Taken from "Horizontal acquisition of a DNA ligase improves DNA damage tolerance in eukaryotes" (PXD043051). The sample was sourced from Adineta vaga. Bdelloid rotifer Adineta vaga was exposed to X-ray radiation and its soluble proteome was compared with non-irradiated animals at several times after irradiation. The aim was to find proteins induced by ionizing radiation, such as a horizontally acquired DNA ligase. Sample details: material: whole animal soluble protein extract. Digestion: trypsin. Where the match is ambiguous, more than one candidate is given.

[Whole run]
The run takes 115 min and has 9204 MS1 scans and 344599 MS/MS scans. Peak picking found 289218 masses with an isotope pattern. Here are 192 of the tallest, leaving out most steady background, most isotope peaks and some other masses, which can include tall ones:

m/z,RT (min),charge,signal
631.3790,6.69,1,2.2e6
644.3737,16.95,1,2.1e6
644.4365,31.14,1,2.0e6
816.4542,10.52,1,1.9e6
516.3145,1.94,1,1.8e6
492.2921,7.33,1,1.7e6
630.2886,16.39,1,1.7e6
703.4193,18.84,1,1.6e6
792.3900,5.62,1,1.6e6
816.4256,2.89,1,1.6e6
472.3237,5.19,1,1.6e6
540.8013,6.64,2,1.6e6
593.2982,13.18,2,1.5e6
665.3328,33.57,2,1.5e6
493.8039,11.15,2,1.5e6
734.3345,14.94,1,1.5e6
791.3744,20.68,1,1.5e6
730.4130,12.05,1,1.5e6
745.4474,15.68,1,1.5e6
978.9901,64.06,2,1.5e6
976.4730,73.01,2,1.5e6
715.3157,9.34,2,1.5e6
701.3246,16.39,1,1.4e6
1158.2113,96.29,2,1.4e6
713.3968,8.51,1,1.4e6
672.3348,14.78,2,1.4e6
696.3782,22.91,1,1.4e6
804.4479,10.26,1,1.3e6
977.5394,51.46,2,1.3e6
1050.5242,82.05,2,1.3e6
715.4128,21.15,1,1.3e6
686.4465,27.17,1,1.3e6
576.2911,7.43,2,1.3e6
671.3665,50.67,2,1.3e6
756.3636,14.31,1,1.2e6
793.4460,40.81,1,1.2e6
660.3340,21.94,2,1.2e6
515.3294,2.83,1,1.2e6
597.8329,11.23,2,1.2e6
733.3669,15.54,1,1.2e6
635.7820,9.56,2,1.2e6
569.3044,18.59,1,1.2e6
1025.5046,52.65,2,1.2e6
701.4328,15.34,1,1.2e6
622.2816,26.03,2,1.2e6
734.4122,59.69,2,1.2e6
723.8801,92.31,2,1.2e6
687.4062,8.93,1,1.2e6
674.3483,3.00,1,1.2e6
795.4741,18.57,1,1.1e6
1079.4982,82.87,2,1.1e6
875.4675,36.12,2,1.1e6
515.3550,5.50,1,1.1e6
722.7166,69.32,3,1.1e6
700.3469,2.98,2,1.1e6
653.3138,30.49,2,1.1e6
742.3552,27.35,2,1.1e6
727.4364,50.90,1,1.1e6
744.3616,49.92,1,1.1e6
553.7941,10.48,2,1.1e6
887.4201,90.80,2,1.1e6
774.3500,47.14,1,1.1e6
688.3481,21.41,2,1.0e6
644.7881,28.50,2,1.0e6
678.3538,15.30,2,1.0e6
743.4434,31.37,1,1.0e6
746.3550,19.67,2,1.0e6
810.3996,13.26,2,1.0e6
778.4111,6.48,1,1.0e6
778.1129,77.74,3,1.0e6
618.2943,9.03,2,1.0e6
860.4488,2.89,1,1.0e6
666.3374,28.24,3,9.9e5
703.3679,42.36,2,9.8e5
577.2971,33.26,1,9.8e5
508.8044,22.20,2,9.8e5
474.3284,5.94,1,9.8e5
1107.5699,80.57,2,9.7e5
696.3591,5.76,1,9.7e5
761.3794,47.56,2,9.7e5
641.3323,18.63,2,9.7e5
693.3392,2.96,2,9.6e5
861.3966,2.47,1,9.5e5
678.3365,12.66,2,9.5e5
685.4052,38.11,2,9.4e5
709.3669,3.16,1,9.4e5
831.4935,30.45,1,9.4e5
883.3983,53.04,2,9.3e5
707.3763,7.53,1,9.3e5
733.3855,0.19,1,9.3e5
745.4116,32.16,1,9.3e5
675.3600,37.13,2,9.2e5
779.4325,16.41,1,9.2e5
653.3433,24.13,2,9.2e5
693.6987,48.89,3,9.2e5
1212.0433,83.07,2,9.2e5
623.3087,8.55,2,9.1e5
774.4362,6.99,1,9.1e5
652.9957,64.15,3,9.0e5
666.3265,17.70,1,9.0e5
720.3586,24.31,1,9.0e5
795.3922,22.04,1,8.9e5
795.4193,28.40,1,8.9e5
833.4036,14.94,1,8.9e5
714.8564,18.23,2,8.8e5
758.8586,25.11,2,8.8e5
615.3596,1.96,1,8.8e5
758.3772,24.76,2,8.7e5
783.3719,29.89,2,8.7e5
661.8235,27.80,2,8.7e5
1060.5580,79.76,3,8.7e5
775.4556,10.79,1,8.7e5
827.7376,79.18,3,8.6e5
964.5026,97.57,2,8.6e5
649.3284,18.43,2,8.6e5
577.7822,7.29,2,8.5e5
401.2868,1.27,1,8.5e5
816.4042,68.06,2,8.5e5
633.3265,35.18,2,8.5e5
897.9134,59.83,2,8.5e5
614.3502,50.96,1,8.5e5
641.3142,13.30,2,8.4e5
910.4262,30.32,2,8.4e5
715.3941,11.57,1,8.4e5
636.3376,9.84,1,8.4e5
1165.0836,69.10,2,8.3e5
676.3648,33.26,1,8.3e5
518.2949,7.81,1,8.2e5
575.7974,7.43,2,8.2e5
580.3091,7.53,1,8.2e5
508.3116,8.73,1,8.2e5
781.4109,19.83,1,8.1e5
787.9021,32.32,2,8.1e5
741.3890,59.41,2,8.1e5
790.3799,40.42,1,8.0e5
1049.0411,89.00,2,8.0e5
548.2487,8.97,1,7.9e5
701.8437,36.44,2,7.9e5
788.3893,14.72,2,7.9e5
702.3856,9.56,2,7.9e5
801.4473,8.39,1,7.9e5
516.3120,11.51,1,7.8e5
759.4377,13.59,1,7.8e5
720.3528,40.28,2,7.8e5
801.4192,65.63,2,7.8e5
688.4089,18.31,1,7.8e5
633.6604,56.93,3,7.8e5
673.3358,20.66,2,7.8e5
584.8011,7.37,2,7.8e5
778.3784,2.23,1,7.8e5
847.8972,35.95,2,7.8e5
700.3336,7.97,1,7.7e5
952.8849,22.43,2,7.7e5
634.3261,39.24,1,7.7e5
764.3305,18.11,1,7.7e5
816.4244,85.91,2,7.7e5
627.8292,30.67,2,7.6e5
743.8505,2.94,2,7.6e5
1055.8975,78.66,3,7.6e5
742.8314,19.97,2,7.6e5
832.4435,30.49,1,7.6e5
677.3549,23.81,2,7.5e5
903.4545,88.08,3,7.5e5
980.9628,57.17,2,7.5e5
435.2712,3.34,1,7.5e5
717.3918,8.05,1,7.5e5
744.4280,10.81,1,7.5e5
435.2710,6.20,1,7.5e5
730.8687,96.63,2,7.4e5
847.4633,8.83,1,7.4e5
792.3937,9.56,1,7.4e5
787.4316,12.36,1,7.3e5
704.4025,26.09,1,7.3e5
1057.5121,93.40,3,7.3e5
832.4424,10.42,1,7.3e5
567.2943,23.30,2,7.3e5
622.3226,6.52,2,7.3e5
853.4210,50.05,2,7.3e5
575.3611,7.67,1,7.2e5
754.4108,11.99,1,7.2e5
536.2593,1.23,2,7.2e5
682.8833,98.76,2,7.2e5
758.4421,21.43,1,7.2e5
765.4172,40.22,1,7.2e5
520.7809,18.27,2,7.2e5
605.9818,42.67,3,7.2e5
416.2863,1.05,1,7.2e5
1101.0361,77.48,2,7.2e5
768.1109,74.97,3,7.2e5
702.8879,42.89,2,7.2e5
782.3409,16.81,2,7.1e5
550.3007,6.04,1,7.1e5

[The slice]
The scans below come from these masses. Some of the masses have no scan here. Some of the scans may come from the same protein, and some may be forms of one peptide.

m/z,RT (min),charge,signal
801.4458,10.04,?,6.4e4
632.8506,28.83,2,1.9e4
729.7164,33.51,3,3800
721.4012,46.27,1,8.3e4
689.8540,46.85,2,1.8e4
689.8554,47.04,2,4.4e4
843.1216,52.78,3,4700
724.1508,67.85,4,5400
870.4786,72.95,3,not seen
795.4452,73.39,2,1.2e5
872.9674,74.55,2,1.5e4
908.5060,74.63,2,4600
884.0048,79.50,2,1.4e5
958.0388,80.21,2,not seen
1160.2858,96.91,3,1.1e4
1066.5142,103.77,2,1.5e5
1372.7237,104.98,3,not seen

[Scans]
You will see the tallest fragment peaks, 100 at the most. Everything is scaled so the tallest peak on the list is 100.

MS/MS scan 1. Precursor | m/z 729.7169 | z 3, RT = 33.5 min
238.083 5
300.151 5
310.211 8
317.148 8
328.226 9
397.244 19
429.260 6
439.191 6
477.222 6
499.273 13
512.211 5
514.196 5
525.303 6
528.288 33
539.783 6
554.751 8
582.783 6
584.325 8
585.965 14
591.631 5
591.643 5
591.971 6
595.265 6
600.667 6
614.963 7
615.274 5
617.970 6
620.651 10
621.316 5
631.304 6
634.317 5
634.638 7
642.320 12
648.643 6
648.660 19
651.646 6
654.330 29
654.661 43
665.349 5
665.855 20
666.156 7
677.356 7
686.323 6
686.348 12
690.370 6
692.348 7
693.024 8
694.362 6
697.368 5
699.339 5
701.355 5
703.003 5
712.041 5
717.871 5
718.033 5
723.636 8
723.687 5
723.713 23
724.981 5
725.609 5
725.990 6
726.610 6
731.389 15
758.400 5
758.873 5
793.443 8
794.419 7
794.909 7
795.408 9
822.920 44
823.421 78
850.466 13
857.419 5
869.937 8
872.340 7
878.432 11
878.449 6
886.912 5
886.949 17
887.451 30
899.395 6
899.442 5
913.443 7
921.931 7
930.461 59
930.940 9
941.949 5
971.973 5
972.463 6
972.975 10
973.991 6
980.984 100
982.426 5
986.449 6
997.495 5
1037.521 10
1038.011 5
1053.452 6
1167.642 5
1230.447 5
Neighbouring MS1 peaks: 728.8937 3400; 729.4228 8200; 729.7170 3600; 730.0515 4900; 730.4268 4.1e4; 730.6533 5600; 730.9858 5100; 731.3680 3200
What each peak is: 310.211 b3-H2O, 317.148 internal TSQ, 328.226 b3, 397.244 b4-H2O, 499.273 y8++, 525.303 b5-H2O, 528.288 y4, 584.325 y10++, 654.330 y17+++, 654.661 y17+++ isotope, 665.855 y11++, 723.713 prec-H2O+++, 793.443 y6, 794.419 y13++, 822.920 y14++, 823.421 y14++ isotope, 850.466 y7, 869.937 b16-H2O++, 878.432 y15-NH3++, 886.949 y15++, 887.451 y15++ isotope, 930.461 y16++, 971.973 y17-H2O++, 972.463 y17-NH3++, 980.984 y17++, 1037.521 y18++, 1167.642 y10
Candidates:
1) LITSQGQEYAVFGHKPQQR (firm)

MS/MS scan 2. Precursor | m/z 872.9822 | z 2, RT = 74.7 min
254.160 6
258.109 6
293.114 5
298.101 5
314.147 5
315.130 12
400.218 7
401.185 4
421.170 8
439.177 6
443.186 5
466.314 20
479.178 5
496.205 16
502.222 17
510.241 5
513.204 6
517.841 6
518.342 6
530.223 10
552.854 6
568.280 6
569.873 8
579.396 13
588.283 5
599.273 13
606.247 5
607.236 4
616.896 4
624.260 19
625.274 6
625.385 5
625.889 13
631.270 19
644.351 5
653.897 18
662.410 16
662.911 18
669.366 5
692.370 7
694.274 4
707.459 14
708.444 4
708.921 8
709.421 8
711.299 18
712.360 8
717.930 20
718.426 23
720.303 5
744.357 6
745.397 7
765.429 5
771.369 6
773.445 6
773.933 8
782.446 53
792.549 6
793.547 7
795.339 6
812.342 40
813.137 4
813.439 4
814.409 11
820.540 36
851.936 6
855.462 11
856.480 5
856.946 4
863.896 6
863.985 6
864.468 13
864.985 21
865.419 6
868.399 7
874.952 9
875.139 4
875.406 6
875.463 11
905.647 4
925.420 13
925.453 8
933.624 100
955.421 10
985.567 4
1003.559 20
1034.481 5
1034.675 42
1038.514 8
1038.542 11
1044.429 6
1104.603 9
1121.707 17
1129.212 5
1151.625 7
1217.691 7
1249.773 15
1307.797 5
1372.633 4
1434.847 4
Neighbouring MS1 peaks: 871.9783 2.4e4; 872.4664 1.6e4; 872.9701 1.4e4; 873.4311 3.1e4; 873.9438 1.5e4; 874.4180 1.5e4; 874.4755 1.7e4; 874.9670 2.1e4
What each peak is: 254.160 b2, 258.109 internal QE, 293.114 y2-H2O, 314.147 internal QGQ, 315.130 internal GQE, 421.170 y3-H2O, 439.177 y3, 443.186 internal QGQE, 466.314 b4, 479.178 y4-NH3, 496.205 y4, 517.841 b9++, 518.342 b9++ isotope, 579.396 b5, 606.247 y5-H2O, 607.236 y5-NH3, 624.260 y5, 625.385 b11++, 653.897 b12++, 694.274 y6-NH3, 707.459 b6, 708.921 b13-H2O++, 709.421 b13-NH3++, 711.299 y6, 717.930 b13++, 718.426 b13++ isotope, 773.445 b14-H2O++, 773.933 b14-NH3++, 782.446 b14++, 792.549 a7, 812.342 y7, 820.540 b7, 863.985 prec-H2O++, 864.468 prec-NH3++, 925.420 y8, 933.624 b8, 1034.675 b9, 1038.514 y9, 1121.707 b10, 1249.773 b11, 1434.847 b13
Candidates:
1) RPLVLQLITSQGQEY (firm)

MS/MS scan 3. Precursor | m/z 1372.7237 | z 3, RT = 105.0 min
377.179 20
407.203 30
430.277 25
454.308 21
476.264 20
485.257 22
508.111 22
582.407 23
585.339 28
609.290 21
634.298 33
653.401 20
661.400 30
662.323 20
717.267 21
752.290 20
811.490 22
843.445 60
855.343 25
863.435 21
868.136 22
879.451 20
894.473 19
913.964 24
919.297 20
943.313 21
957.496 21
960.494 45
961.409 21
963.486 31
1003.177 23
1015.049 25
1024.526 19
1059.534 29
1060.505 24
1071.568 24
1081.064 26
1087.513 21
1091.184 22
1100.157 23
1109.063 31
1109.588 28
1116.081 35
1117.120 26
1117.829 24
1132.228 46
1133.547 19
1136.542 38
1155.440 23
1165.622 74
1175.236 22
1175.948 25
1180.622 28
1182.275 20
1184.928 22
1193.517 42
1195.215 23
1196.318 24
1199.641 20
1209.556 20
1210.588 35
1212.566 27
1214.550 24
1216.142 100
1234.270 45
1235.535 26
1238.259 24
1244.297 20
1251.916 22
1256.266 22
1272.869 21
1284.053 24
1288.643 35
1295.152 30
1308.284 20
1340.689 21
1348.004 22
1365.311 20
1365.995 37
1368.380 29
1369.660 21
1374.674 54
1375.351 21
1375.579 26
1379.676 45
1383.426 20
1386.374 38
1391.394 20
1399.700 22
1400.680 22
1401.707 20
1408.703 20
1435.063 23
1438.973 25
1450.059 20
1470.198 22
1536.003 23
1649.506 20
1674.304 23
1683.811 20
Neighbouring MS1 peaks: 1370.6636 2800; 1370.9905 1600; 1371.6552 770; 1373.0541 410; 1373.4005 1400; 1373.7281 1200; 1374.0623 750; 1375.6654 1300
What each peak is: 476.264 y4, 811.490 b7, 843.445 y16++, 963.486 y9, 1071.568 b18-H2O++, 1116.081 b19++, 1165.622 b20++, 1199.641 b10-NH3, 1216.142 b21++
Candidates:
1) KIDDIIIEYISNENC(cam)LILAVTPANIDIVTSDALVMAR (tentative)

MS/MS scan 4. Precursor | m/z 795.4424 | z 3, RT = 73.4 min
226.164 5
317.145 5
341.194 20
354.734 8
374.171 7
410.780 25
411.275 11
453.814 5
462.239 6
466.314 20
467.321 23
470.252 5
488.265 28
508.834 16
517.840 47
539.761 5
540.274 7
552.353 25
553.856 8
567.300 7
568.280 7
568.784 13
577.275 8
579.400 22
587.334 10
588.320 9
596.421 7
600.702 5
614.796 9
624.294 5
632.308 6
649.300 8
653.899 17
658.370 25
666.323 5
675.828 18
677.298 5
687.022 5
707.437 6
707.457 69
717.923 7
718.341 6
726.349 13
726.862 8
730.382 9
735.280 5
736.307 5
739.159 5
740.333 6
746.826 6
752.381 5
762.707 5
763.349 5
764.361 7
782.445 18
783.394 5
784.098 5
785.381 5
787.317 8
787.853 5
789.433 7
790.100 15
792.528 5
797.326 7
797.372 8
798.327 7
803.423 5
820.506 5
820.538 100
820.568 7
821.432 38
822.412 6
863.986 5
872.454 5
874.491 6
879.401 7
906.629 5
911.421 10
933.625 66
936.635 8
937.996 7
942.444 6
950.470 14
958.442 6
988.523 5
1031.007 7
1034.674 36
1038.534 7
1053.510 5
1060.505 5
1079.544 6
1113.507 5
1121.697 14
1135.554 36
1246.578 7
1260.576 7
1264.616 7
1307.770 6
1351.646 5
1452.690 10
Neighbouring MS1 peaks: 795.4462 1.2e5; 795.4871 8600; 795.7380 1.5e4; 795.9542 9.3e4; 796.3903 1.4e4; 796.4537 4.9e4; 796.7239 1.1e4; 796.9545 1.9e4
Compared with scan 2, this peptide measures about 639.36 Da heavier. Recurring here: that scan's b7, b8, b9, b9++, b10, b12++, b13++ and b14++. Shifted by that mass: that scan's y4 to 1135.554 (y10 here).
What each peak is: 226.164 a2, 317.145 internal TSQ, 341.194 y3, 374.171 internal TSQG, 410.780 b7++, 466.314 b4, 467.321 b8++, 470.252 y4-H2O, 488.265 y4, 508.834 b9-H2O++, 517.840 b9++, 539.761 y9++, 552.353 b10-H2O++, 568.280 y10++, 579.400 b5, 587.334 y5, 632.308 y11++, 653.899 b12++, 658.370 y6, 675.828 y12++, 707.457 b6, 717.923 b13++, 726.349 y13++, 782.445 b14++, 789.433 prec-H2O+++, 820.538 b7, 821.432 y7, 863.986 b15++, 933.625 b8, 950.470 y8, 1034.674 b9, 1060.505 y9-H2O, 1121.697 b10, 1135.554 y10, 1246.578 y11-NH3
Candidates:
1) RPLVLQLITSQGQEYAVFGHK (firm)

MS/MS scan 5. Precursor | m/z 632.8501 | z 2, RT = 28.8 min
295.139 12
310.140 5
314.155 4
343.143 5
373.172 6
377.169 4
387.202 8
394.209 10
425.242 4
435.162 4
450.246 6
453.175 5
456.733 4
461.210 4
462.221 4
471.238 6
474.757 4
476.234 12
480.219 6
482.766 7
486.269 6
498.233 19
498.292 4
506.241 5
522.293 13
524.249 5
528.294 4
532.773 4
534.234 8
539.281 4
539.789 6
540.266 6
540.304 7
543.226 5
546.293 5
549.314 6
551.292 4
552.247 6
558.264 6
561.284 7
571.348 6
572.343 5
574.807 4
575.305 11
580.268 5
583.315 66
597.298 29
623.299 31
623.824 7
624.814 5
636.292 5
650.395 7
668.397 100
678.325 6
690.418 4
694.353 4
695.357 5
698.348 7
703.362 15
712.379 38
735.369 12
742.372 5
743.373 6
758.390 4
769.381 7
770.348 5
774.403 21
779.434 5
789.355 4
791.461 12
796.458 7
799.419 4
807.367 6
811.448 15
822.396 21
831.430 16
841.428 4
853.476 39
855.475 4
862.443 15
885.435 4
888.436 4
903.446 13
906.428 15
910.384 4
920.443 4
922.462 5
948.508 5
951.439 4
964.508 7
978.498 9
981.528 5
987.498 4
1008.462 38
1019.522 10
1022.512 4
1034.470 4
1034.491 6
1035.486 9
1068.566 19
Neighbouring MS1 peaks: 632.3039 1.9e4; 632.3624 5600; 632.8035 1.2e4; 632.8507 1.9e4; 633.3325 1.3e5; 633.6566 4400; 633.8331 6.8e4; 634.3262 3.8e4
What each peak is: 310.140 internal PPD, 394.209 b4-H2O, 425.242 internal PDIV, 498.233 internal PSQGQ, 522.293 internal PPDIV, 571.348 y5, 574.807 y11-NH3++, 580.268 b6-NH3, 583.315 y11++, 597.298 b6, 650.395 y6-H2O, 668.397 y6, 694.353 b7, 779.434 y7-NH3, 796.458 y7, 853.476 y8, 906.428 b9, 964.508 y9-NH3, 981.528 y9, 1019.522 b10, 1068.566 y10
Candidates:
1) VPSQGQPPDIVK (firm)

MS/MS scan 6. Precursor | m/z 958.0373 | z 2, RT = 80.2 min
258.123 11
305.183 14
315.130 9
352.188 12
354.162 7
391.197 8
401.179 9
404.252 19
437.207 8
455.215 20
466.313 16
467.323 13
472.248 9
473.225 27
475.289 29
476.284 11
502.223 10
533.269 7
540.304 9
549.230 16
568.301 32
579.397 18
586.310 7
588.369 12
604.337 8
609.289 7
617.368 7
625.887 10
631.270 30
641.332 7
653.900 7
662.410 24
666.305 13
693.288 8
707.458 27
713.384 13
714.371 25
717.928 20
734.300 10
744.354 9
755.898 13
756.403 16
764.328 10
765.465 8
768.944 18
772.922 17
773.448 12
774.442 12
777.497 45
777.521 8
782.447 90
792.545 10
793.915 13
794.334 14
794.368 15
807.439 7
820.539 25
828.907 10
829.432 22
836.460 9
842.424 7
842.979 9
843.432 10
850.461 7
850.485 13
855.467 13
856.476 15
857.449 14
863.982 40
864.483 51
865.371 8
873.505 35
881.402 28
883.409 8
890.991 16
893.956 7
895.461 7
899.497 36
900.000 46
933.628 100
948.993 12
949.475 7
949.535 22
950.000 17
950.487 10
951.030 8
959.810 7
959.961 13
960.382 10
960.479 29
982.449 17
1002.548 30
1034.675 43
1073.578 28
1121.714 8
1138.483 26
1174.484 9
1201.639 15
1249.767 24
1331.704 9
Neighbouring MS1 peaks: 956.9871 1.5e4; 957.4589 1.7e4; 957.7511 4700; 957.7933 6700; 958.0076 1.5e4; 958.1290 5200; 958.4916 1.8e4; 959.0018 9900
Against scan 2, the neutral mass is about 170.11 Da heavier. Recurring here: that scan's b7, b8, b9, b10, b11, b12++, b13++ and b14++. Moved by the same mass: that scan's y3 to 609.289 (y5 here), y4 to 666.305 (y6 here), y5 to 794.368 (y7 here), y6 to 881.402 (y8 here), y7 to 982.449 (y9 here).
What each peak is: 315.130 internal GQE, 352.188 y3, 401.179 internal SQGQ, 466.313 b4, 579.397 b5, 609.289 y5, 653.900 b12++, 666.305 y6, 707.458 b6, 717.928 b13++, 773.448 b14-H2O++, 782.447 b14++, 792.545 a7, 794.368 y7, 820.539 b7, 855.467 b15-NH3++, 863.982 b15++, 864.483 b15++ isotope, 881.402 y8, 890.991 b16-NH3++, 899.497 b16++, 900.000 b16++ isotope, 933.628 b8, 949.535 prec-NH3++, 982.449 y9, 1034.675 b9, 1121.714 b10, 1249.767 b11
Candidates:
1) RPLVLQLITSQGQEYAV (firm)

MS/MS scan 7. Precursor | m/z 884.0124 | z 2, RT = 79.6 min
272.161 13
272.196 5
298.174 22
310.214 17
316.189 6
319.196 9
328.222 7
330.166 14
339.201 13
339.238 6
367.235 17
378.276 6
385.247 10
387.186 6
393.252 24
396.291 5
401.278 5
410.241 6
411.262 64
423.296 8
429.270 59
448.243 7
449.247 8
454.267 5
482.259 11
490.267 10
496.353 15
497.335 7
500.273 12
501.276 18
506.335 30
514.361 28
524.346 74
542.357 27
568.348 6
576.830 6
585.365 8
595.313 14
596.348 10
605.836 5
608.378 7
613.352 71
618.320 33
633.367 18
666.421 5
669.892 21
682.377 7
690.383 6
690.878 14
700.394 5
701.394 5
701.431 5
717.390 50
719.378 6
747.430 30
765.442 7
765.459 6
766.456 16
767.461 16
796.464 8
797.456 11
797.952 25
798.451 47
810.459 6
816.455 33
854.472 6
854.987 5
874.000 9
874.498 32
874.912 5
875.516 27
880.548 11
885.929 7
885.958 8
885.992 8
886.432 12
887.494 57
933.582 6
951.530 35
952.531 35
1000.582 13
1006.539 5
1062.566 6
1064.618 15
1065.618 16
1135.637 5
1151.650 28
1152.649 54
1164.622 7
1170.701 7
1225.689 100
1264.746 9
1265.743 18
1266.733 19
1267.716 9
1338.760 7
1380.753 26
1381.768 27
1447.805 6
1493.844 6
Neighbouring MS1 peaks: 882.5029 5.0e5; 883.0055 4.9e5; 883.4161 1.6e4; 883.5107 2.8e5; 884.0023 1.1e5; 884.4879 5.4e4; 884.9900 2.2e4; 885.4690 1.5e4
What each peak is: 298.174 internal TLT-H2O, 310.214 b3-H2O, 316.189 internal TLT, 328.222 b3, 339.201 internal LPQ, 401.278 a4, 410.241 internal PQIA, 411.262 b4-H2O, 429.270 b4, 490.267 y5, 514.361 a5, 524.346 b5-H2O, 542.357 b5, 608.378 internal PQIAVV, 613.352 y13++, 618.320 y7, 669.892 y14++, 717.390 y8, 767.461 b7, 798.451 y9-H2O, 816.455 y9, 875.516 prec-NH3++, 880.548 b8, 887.494 y10, 933.582 b9-H2O, 1000.582 y11, 1225.689 y13, 1338.760 y14
Candidates:
1) LTLTLPQIAVVGAQSAGK (good)

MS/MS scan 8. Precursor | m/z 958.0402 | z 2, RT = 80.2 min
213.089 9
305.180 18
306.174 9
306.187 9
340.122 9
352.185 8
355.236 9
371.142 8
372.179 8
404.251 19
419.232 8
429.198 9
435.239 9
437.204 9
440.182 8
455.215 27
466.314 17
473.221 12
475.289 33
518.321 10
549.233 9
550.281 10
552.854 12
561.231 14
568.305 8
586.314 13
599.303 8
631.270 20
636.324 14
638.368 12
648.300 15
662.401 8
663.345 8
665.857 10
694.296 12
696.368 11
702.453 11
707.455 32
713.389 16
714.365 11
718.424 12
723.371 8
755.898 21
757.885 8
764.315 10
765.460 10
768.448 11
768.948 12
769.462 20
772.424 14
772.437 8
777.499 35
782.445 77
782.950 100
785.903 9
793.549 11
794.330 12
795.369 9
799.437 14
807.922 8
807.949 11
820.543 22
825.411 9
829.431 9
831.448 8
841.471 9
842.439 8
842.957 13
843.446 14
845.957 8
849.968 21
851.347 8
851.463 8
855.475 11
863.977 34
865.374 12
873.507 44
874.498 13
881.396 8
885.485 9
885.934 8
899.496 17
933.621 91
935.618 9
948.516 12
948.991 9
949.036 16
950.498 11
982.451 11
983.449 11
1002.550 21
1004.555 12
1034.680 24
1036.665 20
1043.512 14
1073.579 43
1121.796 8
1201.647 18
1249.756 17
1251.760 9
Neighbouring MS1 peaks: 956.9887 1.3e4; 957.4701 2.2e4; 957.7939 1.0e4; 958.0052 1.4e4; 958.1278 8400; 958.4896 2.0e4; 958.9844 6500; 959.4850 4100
Same precursor as scan 6 and at about the same time. Shared peaks include scan 6's b9, b11, b14++, b15++, b16++, y3, y8 and y9.
What each peak is: 352.185 y3, 355.236 internal LQL, 466.314 b4, 648.300 y6-H2O, 707.455 b6, 782.445 b14++, 782.950 b14++ isotope, 820.543 b7, 855.475 b15-NH3++, 863.977 b15++, 881.396 y8, 899.496 b16++, 933.621 b8, 949.036 prec-H2O++, 982.451 y9, 983.449 y9 isotope, 1034.680 b9, 1249.756 b11
Candidates:
1) RPLVLQLITSQGQEYAV (firm)

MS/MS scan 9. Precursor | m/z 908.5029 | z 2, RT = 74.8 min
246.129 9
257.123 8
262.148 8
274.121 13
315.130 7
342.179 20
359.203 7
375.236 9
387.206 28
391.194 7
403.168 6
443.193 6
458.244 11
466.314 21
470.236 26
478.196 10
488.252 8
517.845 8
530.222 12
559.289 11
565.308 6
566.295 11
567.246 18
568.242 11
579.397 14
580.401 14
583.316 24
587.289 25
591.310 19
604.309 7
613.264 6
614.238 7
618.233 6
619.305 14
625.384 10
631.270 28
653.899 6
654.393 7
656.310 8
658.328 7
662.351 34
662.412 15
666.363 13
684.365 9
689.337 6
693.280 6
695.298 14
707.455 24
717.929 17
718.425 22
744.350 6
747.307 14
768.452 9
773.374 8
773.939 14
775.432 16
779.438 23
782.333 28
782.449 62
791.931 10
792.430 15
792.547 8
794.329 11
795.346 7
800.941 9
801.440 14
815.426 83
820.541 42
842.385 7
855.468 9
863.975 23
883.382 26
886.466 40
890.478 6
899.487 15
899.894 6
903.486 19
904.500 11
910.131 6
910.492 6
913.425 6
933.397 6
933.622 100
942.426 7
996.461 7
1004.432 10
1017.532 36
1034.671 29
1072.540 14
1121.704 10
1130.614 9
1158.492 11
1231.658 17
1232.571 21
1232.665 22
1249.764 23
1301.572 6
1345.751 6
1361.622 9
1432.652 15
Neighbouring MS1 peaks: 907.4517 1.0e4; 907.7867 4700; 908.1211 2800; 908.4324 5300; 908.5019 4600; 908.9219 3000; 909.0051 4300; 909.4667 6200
Against scan 2, this peptide measures about 71.04 Da heavier. The peaks in common include that scan's b9, b9++, b10, b11, b11++, b12++, b13++ and b14++. Moved by the same mass: that scan's y4 to 567.246 (y5 here), y5 to 695.298 (y6 here), y6 to 782.333 (y7 here), y7 to 883.382 (y8 here), y8 to 996.461 (y9 here).
What each peak is: 315.130 internal GQE, 466.314 b4, 478.196 internal GQEY, 517.845 b9++, 567.246 y5, 579.397 b5, 625.384 b11++, 653.899 b12++, 695.298 y6, 707.455 b6, 717.929 b13++, 718.425 b13++ isotope, 773.939 b14-NH3++, 782.333 y7, 782.449 b14++, 792.547 a7, 820.541 b7, 855.468 b15-NH3++, 863.975 b15++, 883.382 y8, 899.487 prec-H2O++, 933.622 b8, 996.461 y9, 1034.671 b9, 1121.704 b10, 1249.764 b11
Candidates:
1) RPLVLQLITSQGQEYA (firm)

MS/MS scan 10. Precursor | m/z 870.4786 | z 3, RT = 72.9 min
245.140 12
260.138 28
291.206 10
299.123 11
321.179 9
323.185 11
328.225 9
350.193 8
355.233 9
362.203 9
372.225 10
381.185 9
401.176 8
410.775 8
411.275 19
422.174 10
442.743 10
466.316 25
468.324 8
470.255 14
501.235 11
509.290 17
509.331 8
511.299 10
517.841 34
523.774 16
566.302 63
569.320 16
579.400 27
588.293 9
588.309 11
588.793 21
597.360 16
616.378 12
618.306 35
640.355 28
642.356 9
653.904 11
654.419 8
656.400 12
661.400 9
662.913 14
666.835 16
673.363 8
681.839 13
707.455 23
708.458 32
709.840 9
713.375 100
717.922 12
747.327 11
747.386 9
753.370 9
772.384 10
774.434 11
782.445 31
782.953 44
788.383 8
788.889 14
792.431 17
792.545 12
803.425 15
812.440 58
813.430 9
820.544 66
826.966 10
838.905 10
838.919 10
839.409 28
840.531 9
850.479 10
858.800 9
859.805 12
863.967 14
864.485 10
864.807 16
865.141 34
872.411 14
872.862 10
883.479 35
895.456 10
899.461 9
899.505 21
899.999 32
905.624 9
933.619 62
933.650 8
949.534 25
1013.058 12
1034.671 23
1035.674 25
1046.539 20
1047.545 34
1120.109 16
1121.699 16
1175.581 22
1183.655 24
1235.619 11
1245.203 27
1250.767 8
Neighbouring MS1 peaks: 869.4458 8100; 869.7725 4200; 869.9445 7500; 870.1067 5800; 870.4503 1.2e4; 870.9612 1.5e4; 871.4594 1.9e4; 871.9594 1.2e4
Against scan 4, the neutral mass is about 225.11 Da heavier. The peaks in common include that scan's b8, b9, b9++, b10, b12++, b13++, b14++ and b15++. Moved by the same mass: that scan's y3 to 566.302 (y5 here), y4 to 713.375 (y6 here), y5 to 812.440 (y7 here), y6 to 883.479 (y8 here), y7 to 1046.539 (y9 here).
What each peak is: 323.185 internal GHK, 328.225 internal LIT, 355.233 internal LQL, 372.225 y3, 401.176 internal SQGQ, 410.775 b7++, 466.316 b4, 509.290 y4, 509.331 b9-NH3++, 517.841 b9++, 523.774 y9++, 566.302 y5, 579.400 b5, 588.293 y10++, 616.378 b11-H2O++, 653.904 b12++, 707.455 b6, 713.375 y6, 717.922 b13++, 782.445 b14++, 782.953 b14++ isotope, 788.383 y14++, 788.889 y14++ isotope, 792.545 a7, 812.440 y7, 820.544 b7, 838.905 y15++, 863.967 b15++, 864.485 prec-H2O+++, 864.807 prec-NH3+++, 865.141 prec-NH3+++ isotope, 883.479 y8, 895.456 y16++, 899.505 b16++, 899.999 b16++ isotope, 905.624 a8, 933.619 b8, 1034.671 b9, 1035.674 b9 isotope, 1046.539 y9, 1121.699 b10, 1175.581 y10, 1183.655 b21++
Candidates:
1) RPLVLQLITSQGQEYAVFGHKPQ (firm)

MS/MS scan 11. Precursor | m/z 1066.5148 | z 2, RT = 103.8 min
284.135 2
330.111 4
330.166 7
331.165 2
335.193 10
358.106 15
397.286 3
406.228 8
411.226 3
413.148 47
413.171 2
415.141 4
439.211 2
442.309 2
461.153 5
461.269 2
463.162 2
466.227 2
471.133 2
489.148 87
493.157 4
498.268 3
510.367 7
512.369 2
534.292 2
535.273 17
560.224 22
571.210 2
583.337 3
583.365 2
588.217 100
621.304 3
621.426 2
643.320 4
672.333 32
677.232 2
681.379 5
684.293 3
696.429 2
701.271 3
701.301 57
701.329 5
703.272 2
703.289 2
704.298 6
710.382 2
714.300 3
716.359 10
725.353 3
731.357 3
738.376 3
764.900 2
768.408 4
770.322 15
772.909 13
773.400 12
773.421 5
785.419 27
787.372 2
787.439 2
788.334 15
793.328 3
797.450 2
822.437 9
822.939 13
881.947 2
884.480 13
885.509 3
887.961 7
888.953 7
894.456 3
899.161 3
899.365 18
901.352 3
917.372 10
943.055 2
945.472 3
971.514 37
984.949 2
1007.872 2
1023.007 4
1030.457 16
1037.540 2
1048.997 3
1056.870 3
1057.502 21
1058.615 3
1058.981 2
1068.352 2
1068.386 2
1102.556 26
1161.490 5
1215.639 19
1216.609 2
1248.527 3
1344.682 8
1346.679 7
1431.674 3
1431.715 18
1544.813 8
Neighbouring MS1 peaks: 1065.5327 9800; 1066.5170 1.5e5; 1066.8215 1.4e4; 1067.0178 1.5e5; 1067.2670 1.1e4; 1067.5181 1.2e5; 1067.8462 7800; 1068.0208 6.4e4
What each peak is: 330.111 a3, 330.166 internal LSE, 335.193 y3, 358.106 b3, 406.228 y4, 461.153 a4, 471.133 b4-H2O, 489.148 b4, 535.273 y5, 560.224 a5, 588.217 b5, 672.333 y6, 701.301 b6, 716.359 y13++, 770.322 b7-H2O, 772.909 y14++, 785.419 y7, 788.334 b7, 822.437 y15++, 822.939 y15++ isotope, 884.480 y8, 887.961 y16++, 899.365 b8-H2O, 917.372 b8, 945.472 y17++, 1030.457 b9, 1057.502 prec-H2O++, 1102.556 y10, 1215.639 y11, 1248.527 b11, 1344.682 y12, 1431.715 y13, 1544.813 y14
Candidates:
1) C(pyrocam)VDMVLSELM(ox)AVIHEATSK (fair)

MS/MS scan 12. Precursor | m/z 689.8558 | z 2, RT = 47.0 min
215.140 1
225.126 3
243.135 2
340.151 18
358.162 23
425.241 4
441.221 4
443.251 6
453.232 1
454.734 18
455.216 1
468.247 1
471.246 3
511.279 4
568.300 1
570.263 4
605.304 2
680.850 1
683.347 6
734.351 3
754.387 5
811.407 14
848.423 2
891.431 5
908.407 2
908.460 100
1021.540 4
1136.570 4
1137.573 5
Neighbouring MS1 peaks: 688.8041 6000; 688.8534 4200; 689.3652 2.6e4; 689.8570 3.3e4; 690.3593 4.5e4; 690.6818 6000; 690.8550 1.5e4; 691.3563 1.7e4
What each peak is: 215.140 a2, 225.126 b2-H2O, 243.135 b2, 340.151 b3-H2O, 358.162 b3, 441.221 y3, 443.251 a4, 453.232 b4-H2O, 454.734 y8++, 468.247 internal PGALE, 471.246 b4, 511.279 y9++, 568.300 b5, 570.263 y4, 605.304 internal PGALEH, 680.850 prec-H2O++, 683.347 y5, 754.387 y6, 811.407 y7, 891.431 y8-NH3, 908.460 y8, 1021.540 y9, 1136.570 y10, 1137.573 y10 isotope
Candidates:
1) ELDIPGALEHER (firm)

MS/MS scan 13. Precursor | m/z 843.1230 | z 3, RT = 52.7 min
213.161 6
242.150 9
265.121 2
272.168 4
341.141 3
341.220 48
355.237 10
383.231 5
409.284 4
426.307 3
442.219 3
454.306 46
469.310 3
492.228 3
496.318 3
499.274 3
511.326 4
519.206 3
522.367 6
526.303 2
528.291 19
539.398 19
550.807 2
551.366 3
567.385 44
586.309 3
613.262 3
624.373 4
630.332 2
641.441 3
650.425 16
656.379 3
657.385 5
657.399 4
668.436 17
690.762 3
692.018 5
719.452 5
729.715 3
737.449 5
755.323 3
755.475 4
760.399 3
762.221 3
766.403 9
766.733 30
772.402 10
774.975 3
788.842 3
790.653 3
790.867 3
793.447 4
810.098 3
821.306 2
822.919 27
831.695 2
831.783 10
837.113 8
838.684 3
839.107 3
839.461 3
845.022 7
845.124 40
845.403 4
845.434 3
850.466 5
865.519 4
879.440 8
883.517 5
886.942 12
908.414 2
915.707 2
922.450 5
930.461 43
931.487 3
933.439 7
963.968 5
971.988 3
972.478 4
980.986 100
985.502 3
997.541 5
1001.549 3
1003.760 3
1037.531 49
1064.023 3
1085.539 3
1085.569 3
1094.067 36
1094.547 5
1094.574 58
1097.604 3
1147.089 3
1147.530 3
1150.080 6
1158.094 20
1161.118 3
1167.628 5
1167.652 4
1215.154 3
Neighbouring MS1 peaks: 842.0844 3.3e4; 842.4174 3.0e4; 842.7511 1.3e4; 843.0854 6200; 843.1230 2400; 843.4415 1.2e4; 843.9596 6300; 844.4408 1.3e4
Compared with scan 1, the neutral mass is about 340.22 Da heavier. The peaks in common include that scan's y7, y8++, y10, y14++, y15++, y16++, y17++ and y18++. Moved by the same mass: that scan's b3 to 668.436 (b6 here).
What each peak is: 213.161 b2, 242.150 internal LQ, 341.220 b3, 355.237 internal LQL, 426.307 a4, 454.306 b4, 499.274 y8++, 528.291 y4, 567.385 b5, 650.425 b6-H2O, 656.379 y5, 668.436 b6, 729.715 y19+++, 737.449 b7-H2O, 755.475 b7, 772.402 y20+++, 793.447 y6, 810.098 y21+++, 822.919 y14++, 837.113 prec-H2O+++, 850.466 y7, 865.519 b8-H2O, 883.517 b8, 886.942 y15++, 930.461 y16++, 971.988 y17-H2O++, 972.478 y17-NH3++, 980.986 y17++, 997.541 y8, 1037.531 y18++, 1085.569 y19-NH3++, 1094.067 y19++, 1094.574 y19++ isotope, 1158.094 y20++, 1167.628 y10
Candidates:
1) VLQLITSQGQEYAVFGHKPQQR (firm)

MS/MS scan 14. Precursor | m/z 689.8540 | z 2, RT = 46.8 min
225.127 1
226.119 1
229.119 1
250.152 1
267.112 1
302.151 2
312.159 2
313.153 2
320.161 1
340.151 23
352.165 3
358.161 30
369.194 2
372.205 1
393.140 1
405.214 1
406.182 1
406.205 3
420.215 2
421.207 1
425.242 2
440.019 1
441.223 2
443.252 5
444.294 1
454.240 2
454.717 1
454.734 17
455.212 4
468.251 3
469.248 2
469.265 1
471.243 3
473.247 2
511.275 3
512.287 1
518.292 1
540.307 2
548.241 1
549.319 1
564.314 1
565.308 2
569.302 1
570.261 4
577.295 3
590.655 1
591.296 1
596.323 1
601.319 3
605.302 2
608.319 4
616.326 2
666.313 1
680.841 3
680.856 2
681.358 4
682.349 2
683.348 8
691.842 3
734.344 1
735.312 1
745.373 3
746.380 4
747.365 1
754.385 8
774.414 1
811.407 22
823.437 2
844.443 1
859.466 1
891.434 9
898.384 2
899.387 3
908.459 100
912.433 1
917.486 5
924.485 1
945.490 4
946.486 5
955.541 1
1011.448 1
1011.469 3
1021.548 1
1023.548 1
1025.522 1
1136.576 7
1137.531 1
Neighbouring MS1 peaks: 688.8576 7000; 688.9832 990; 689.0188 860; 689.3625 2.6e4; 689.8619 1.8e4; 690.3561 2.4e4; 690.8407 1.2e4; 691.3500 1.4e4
The same precursor as scan 12 and at about the same time. Recurring here: that scan's y5, y6, y7, y8, y8++, y9, y9++ and y10.
What each peak is: 225.127 b2-H2O, 226.119 internal PGA, 229.119 internal LD, 340.151 b3-H2O, 358.161 b3, 406.205 y7++, 441.223 y3, 443.252 a4, 454.734 y8++, 471.243 b4, 511.275 y9++, 570.261 y4, 605.302 internal PGALEH, 616.326 y11-H2O++, 666.313 y5-NH3, 680.841 prec-H2O++, 683.348 y5, 754.385 y6, 811.407 y7, 891.434 y8-NH3, 908.459 y8, 1021.548 y9, 1136.576 y10
Candidates:
1) ELDIPGALEHER (firm)

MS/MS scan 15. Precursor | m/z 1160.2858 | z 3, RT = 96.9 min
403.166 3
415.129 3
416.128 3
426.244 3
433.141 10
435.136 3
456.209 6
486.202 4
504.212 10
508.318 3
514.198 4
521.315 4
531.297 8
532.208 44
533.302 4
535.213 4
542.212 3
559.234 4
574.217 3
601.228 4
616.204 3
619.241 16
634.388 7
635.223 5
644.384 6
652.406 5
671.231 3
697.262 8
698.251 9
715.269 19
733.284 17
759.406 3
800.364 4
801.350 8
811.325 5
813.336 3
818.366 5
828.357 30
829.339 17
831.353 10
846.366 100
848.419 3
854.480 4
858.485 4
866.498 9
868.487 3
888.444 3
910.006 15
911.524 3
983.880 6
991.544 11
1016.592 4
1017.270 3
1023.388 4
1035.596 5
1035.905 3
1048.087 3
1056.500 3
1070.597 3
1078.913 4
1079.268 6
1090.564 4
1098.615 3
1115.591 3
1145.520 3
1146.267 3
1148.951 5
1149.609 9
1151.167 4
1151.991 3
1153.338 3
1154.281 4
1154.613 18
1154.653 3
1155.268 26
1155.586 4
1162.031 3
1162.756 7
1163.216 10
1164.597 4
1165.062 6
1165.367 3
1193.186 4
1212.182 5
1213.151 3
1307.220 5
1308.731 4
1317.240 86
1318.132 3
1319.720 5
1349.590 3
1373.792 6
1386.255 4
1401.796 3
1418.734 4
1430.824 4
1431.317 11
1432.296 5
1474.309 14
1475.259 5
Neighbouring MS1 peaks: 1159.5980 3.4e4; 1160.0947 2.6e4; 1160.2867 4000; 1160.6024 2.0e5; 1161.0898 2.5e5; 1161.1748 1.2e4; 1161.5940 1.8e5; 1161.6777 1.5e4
What each peak is: nothing assigned
Candidates: unknown

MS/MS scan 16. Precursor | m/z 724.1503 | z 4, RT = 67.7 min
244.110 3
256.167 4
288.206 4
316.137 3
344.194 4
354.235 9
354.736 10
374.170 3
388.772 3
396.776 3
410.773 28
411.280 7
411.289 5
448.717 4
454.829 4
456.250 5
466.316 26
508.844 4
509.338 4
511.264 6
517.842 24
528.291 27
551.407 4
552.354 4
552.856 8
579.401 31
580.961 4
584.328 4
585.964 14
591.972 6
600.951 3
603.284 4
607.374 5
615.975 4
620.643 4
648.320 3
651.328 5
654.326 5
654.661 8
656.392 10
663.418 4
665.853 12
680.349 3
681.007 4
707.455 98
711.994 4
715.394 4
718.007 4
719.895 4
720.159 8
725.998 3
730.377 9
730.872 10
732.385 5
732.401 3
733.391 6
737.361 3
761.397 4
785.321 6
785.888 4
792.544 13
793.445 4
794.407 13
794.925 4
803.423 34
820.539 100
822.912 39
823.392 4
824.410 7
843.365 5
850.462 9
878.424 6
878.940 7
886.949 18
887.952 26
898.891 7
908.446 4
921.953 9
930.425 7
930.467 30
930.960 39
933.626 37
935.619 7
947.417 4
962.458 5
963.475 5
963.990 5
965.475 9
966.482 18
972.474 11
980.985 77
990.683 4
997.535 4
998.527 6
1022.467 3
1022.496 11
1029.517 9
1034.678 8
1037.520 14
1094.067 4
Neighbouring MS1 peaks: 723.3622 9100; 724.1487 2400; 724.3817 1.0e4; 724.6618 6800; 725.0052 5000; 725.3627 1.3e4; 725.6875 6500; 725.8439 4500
Relative to scan 10, this peptide measures about 284.16 Da heavier. Shared peaks include scan 10's b4, b5, b6, b7, b7++, b8, b9 and b9++. Moved by the same mass, divided by the ion's charge: that scan's y3 to 656.392 (y5 here), y4 to 793.445 (y6 here), y5 to 850.462 (y7 here), y6 to 997.535 (y8 here), y9++ to 665.853 (y11++ here).
What each peak is: 354.235 b6++, 374.170 internal TSQG, 410.773 b7++, 466.316 b4, 508.844 b9-H2O++, 511.264 y4-NH3, 517.842 b9++, 528.291 y4, 551.407 a5, 552.354 b10-H2O++, 579.401 b5, 584.328 y10++, 620.643 y16+++, 654.326 y17+++, 654.661 y17+++ isotope, 656.392 y5, 665.853 y11++, 707.455 b6, 719.895 prec-NH3++++, 730.377 y12++, 785.888 y13-NH3++, 792.544 a7, 793.445 y6, 794.407 y13++, 820.539 b7, 822.912 y14++, 850.462 y7, 878.424 y15-NH3++, 886.949 y15++, 921.953 y16-NH3++, 930.467 y16++, 930.960 y16++ isotope, 933.626 b8, 972.474 y17-NH3++, 980.985 y17++, 997.535 y8, 1034.678 b9, 1037.520 y18++, 1094.067 y19++
Candidates:
1) RPLVLQLITSQGQEYAVFGHKPQQR (firm)

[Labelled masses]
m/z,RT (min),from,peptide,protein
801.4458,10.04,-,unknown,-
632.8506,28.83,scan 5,VPSQGQPPDIVK,dynamin GTPase (A0A813QZF9)
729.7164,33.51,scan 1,LITSQGQEYAVFGHKPQQR,dynamin GTPase (A0A813QZF9)
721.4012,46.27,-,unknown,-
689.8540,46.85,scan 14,ELDIPGALEHER,dynamin GTPase (A0A813QZF9)
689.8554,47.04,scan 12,ELDIPGALEHER,dynamin GTPase (A0A813QZF9)
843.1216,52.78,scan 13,VLQLITSQGQEYAVFGHKPQQR,dynamin GTPase (A0A813QZF9)
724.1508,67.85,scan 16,RPLVLQLITSQGQEYAVFGHKPQQR,dynamin GTPase (A0A813QZF9)
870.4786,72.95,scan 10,RPLVLQLITSQGQEYAVFGHKPQ,dynamin GTPase (A0A813QZF9)
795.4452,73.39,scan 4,RPLVLQLITSQGQEYAVFGHK,dynamin GTPase (A0A813QZF9)
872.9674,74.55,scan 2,RPLVLQLITSQGQEY,dynamin GTPase (A0A813QZF9)
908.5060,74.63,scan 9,RPLVLQLITSQGQEYA,dynamin GTPase (A0A813QZF9)
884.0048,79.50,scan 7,LTLTLPQIAVVGAQSAGK,dynamin GTPase (A0A813QZF9)
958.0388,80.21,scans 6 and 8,RPLVLQLITSQGQEYAV,dynamin GTPase (A0A813QZF9)
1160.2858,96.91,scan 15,unknown,-
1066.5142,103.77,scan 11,C(pyrocam)VDMVLSELM(ox)AVIHEATSK (uncertain),"a variant or close relative of dynamin GTPase (A0A813QZF9), if the peptide is right"
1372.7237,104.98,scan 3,KIDDIIIEYISNENC(cam)LILAVTPANIDIVTSDALVMAR (uncertain),"dynamin GTPase (A0A813QZF9), if the peptide is right"

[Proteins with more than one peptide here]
- Scans 1, 2, 4, 5, 6, 7, 8, 9, 10, 12, 13, 14 and 16: 11 peptides of dynamin GTPase (XAT740_LOCUS1673, A0A813QZF9, Adineta ricciae). These scans cover residues 31-48, 71-95, 148-159 and 255-266 of its 942 residues. Scans 3 and 11 may belong here too.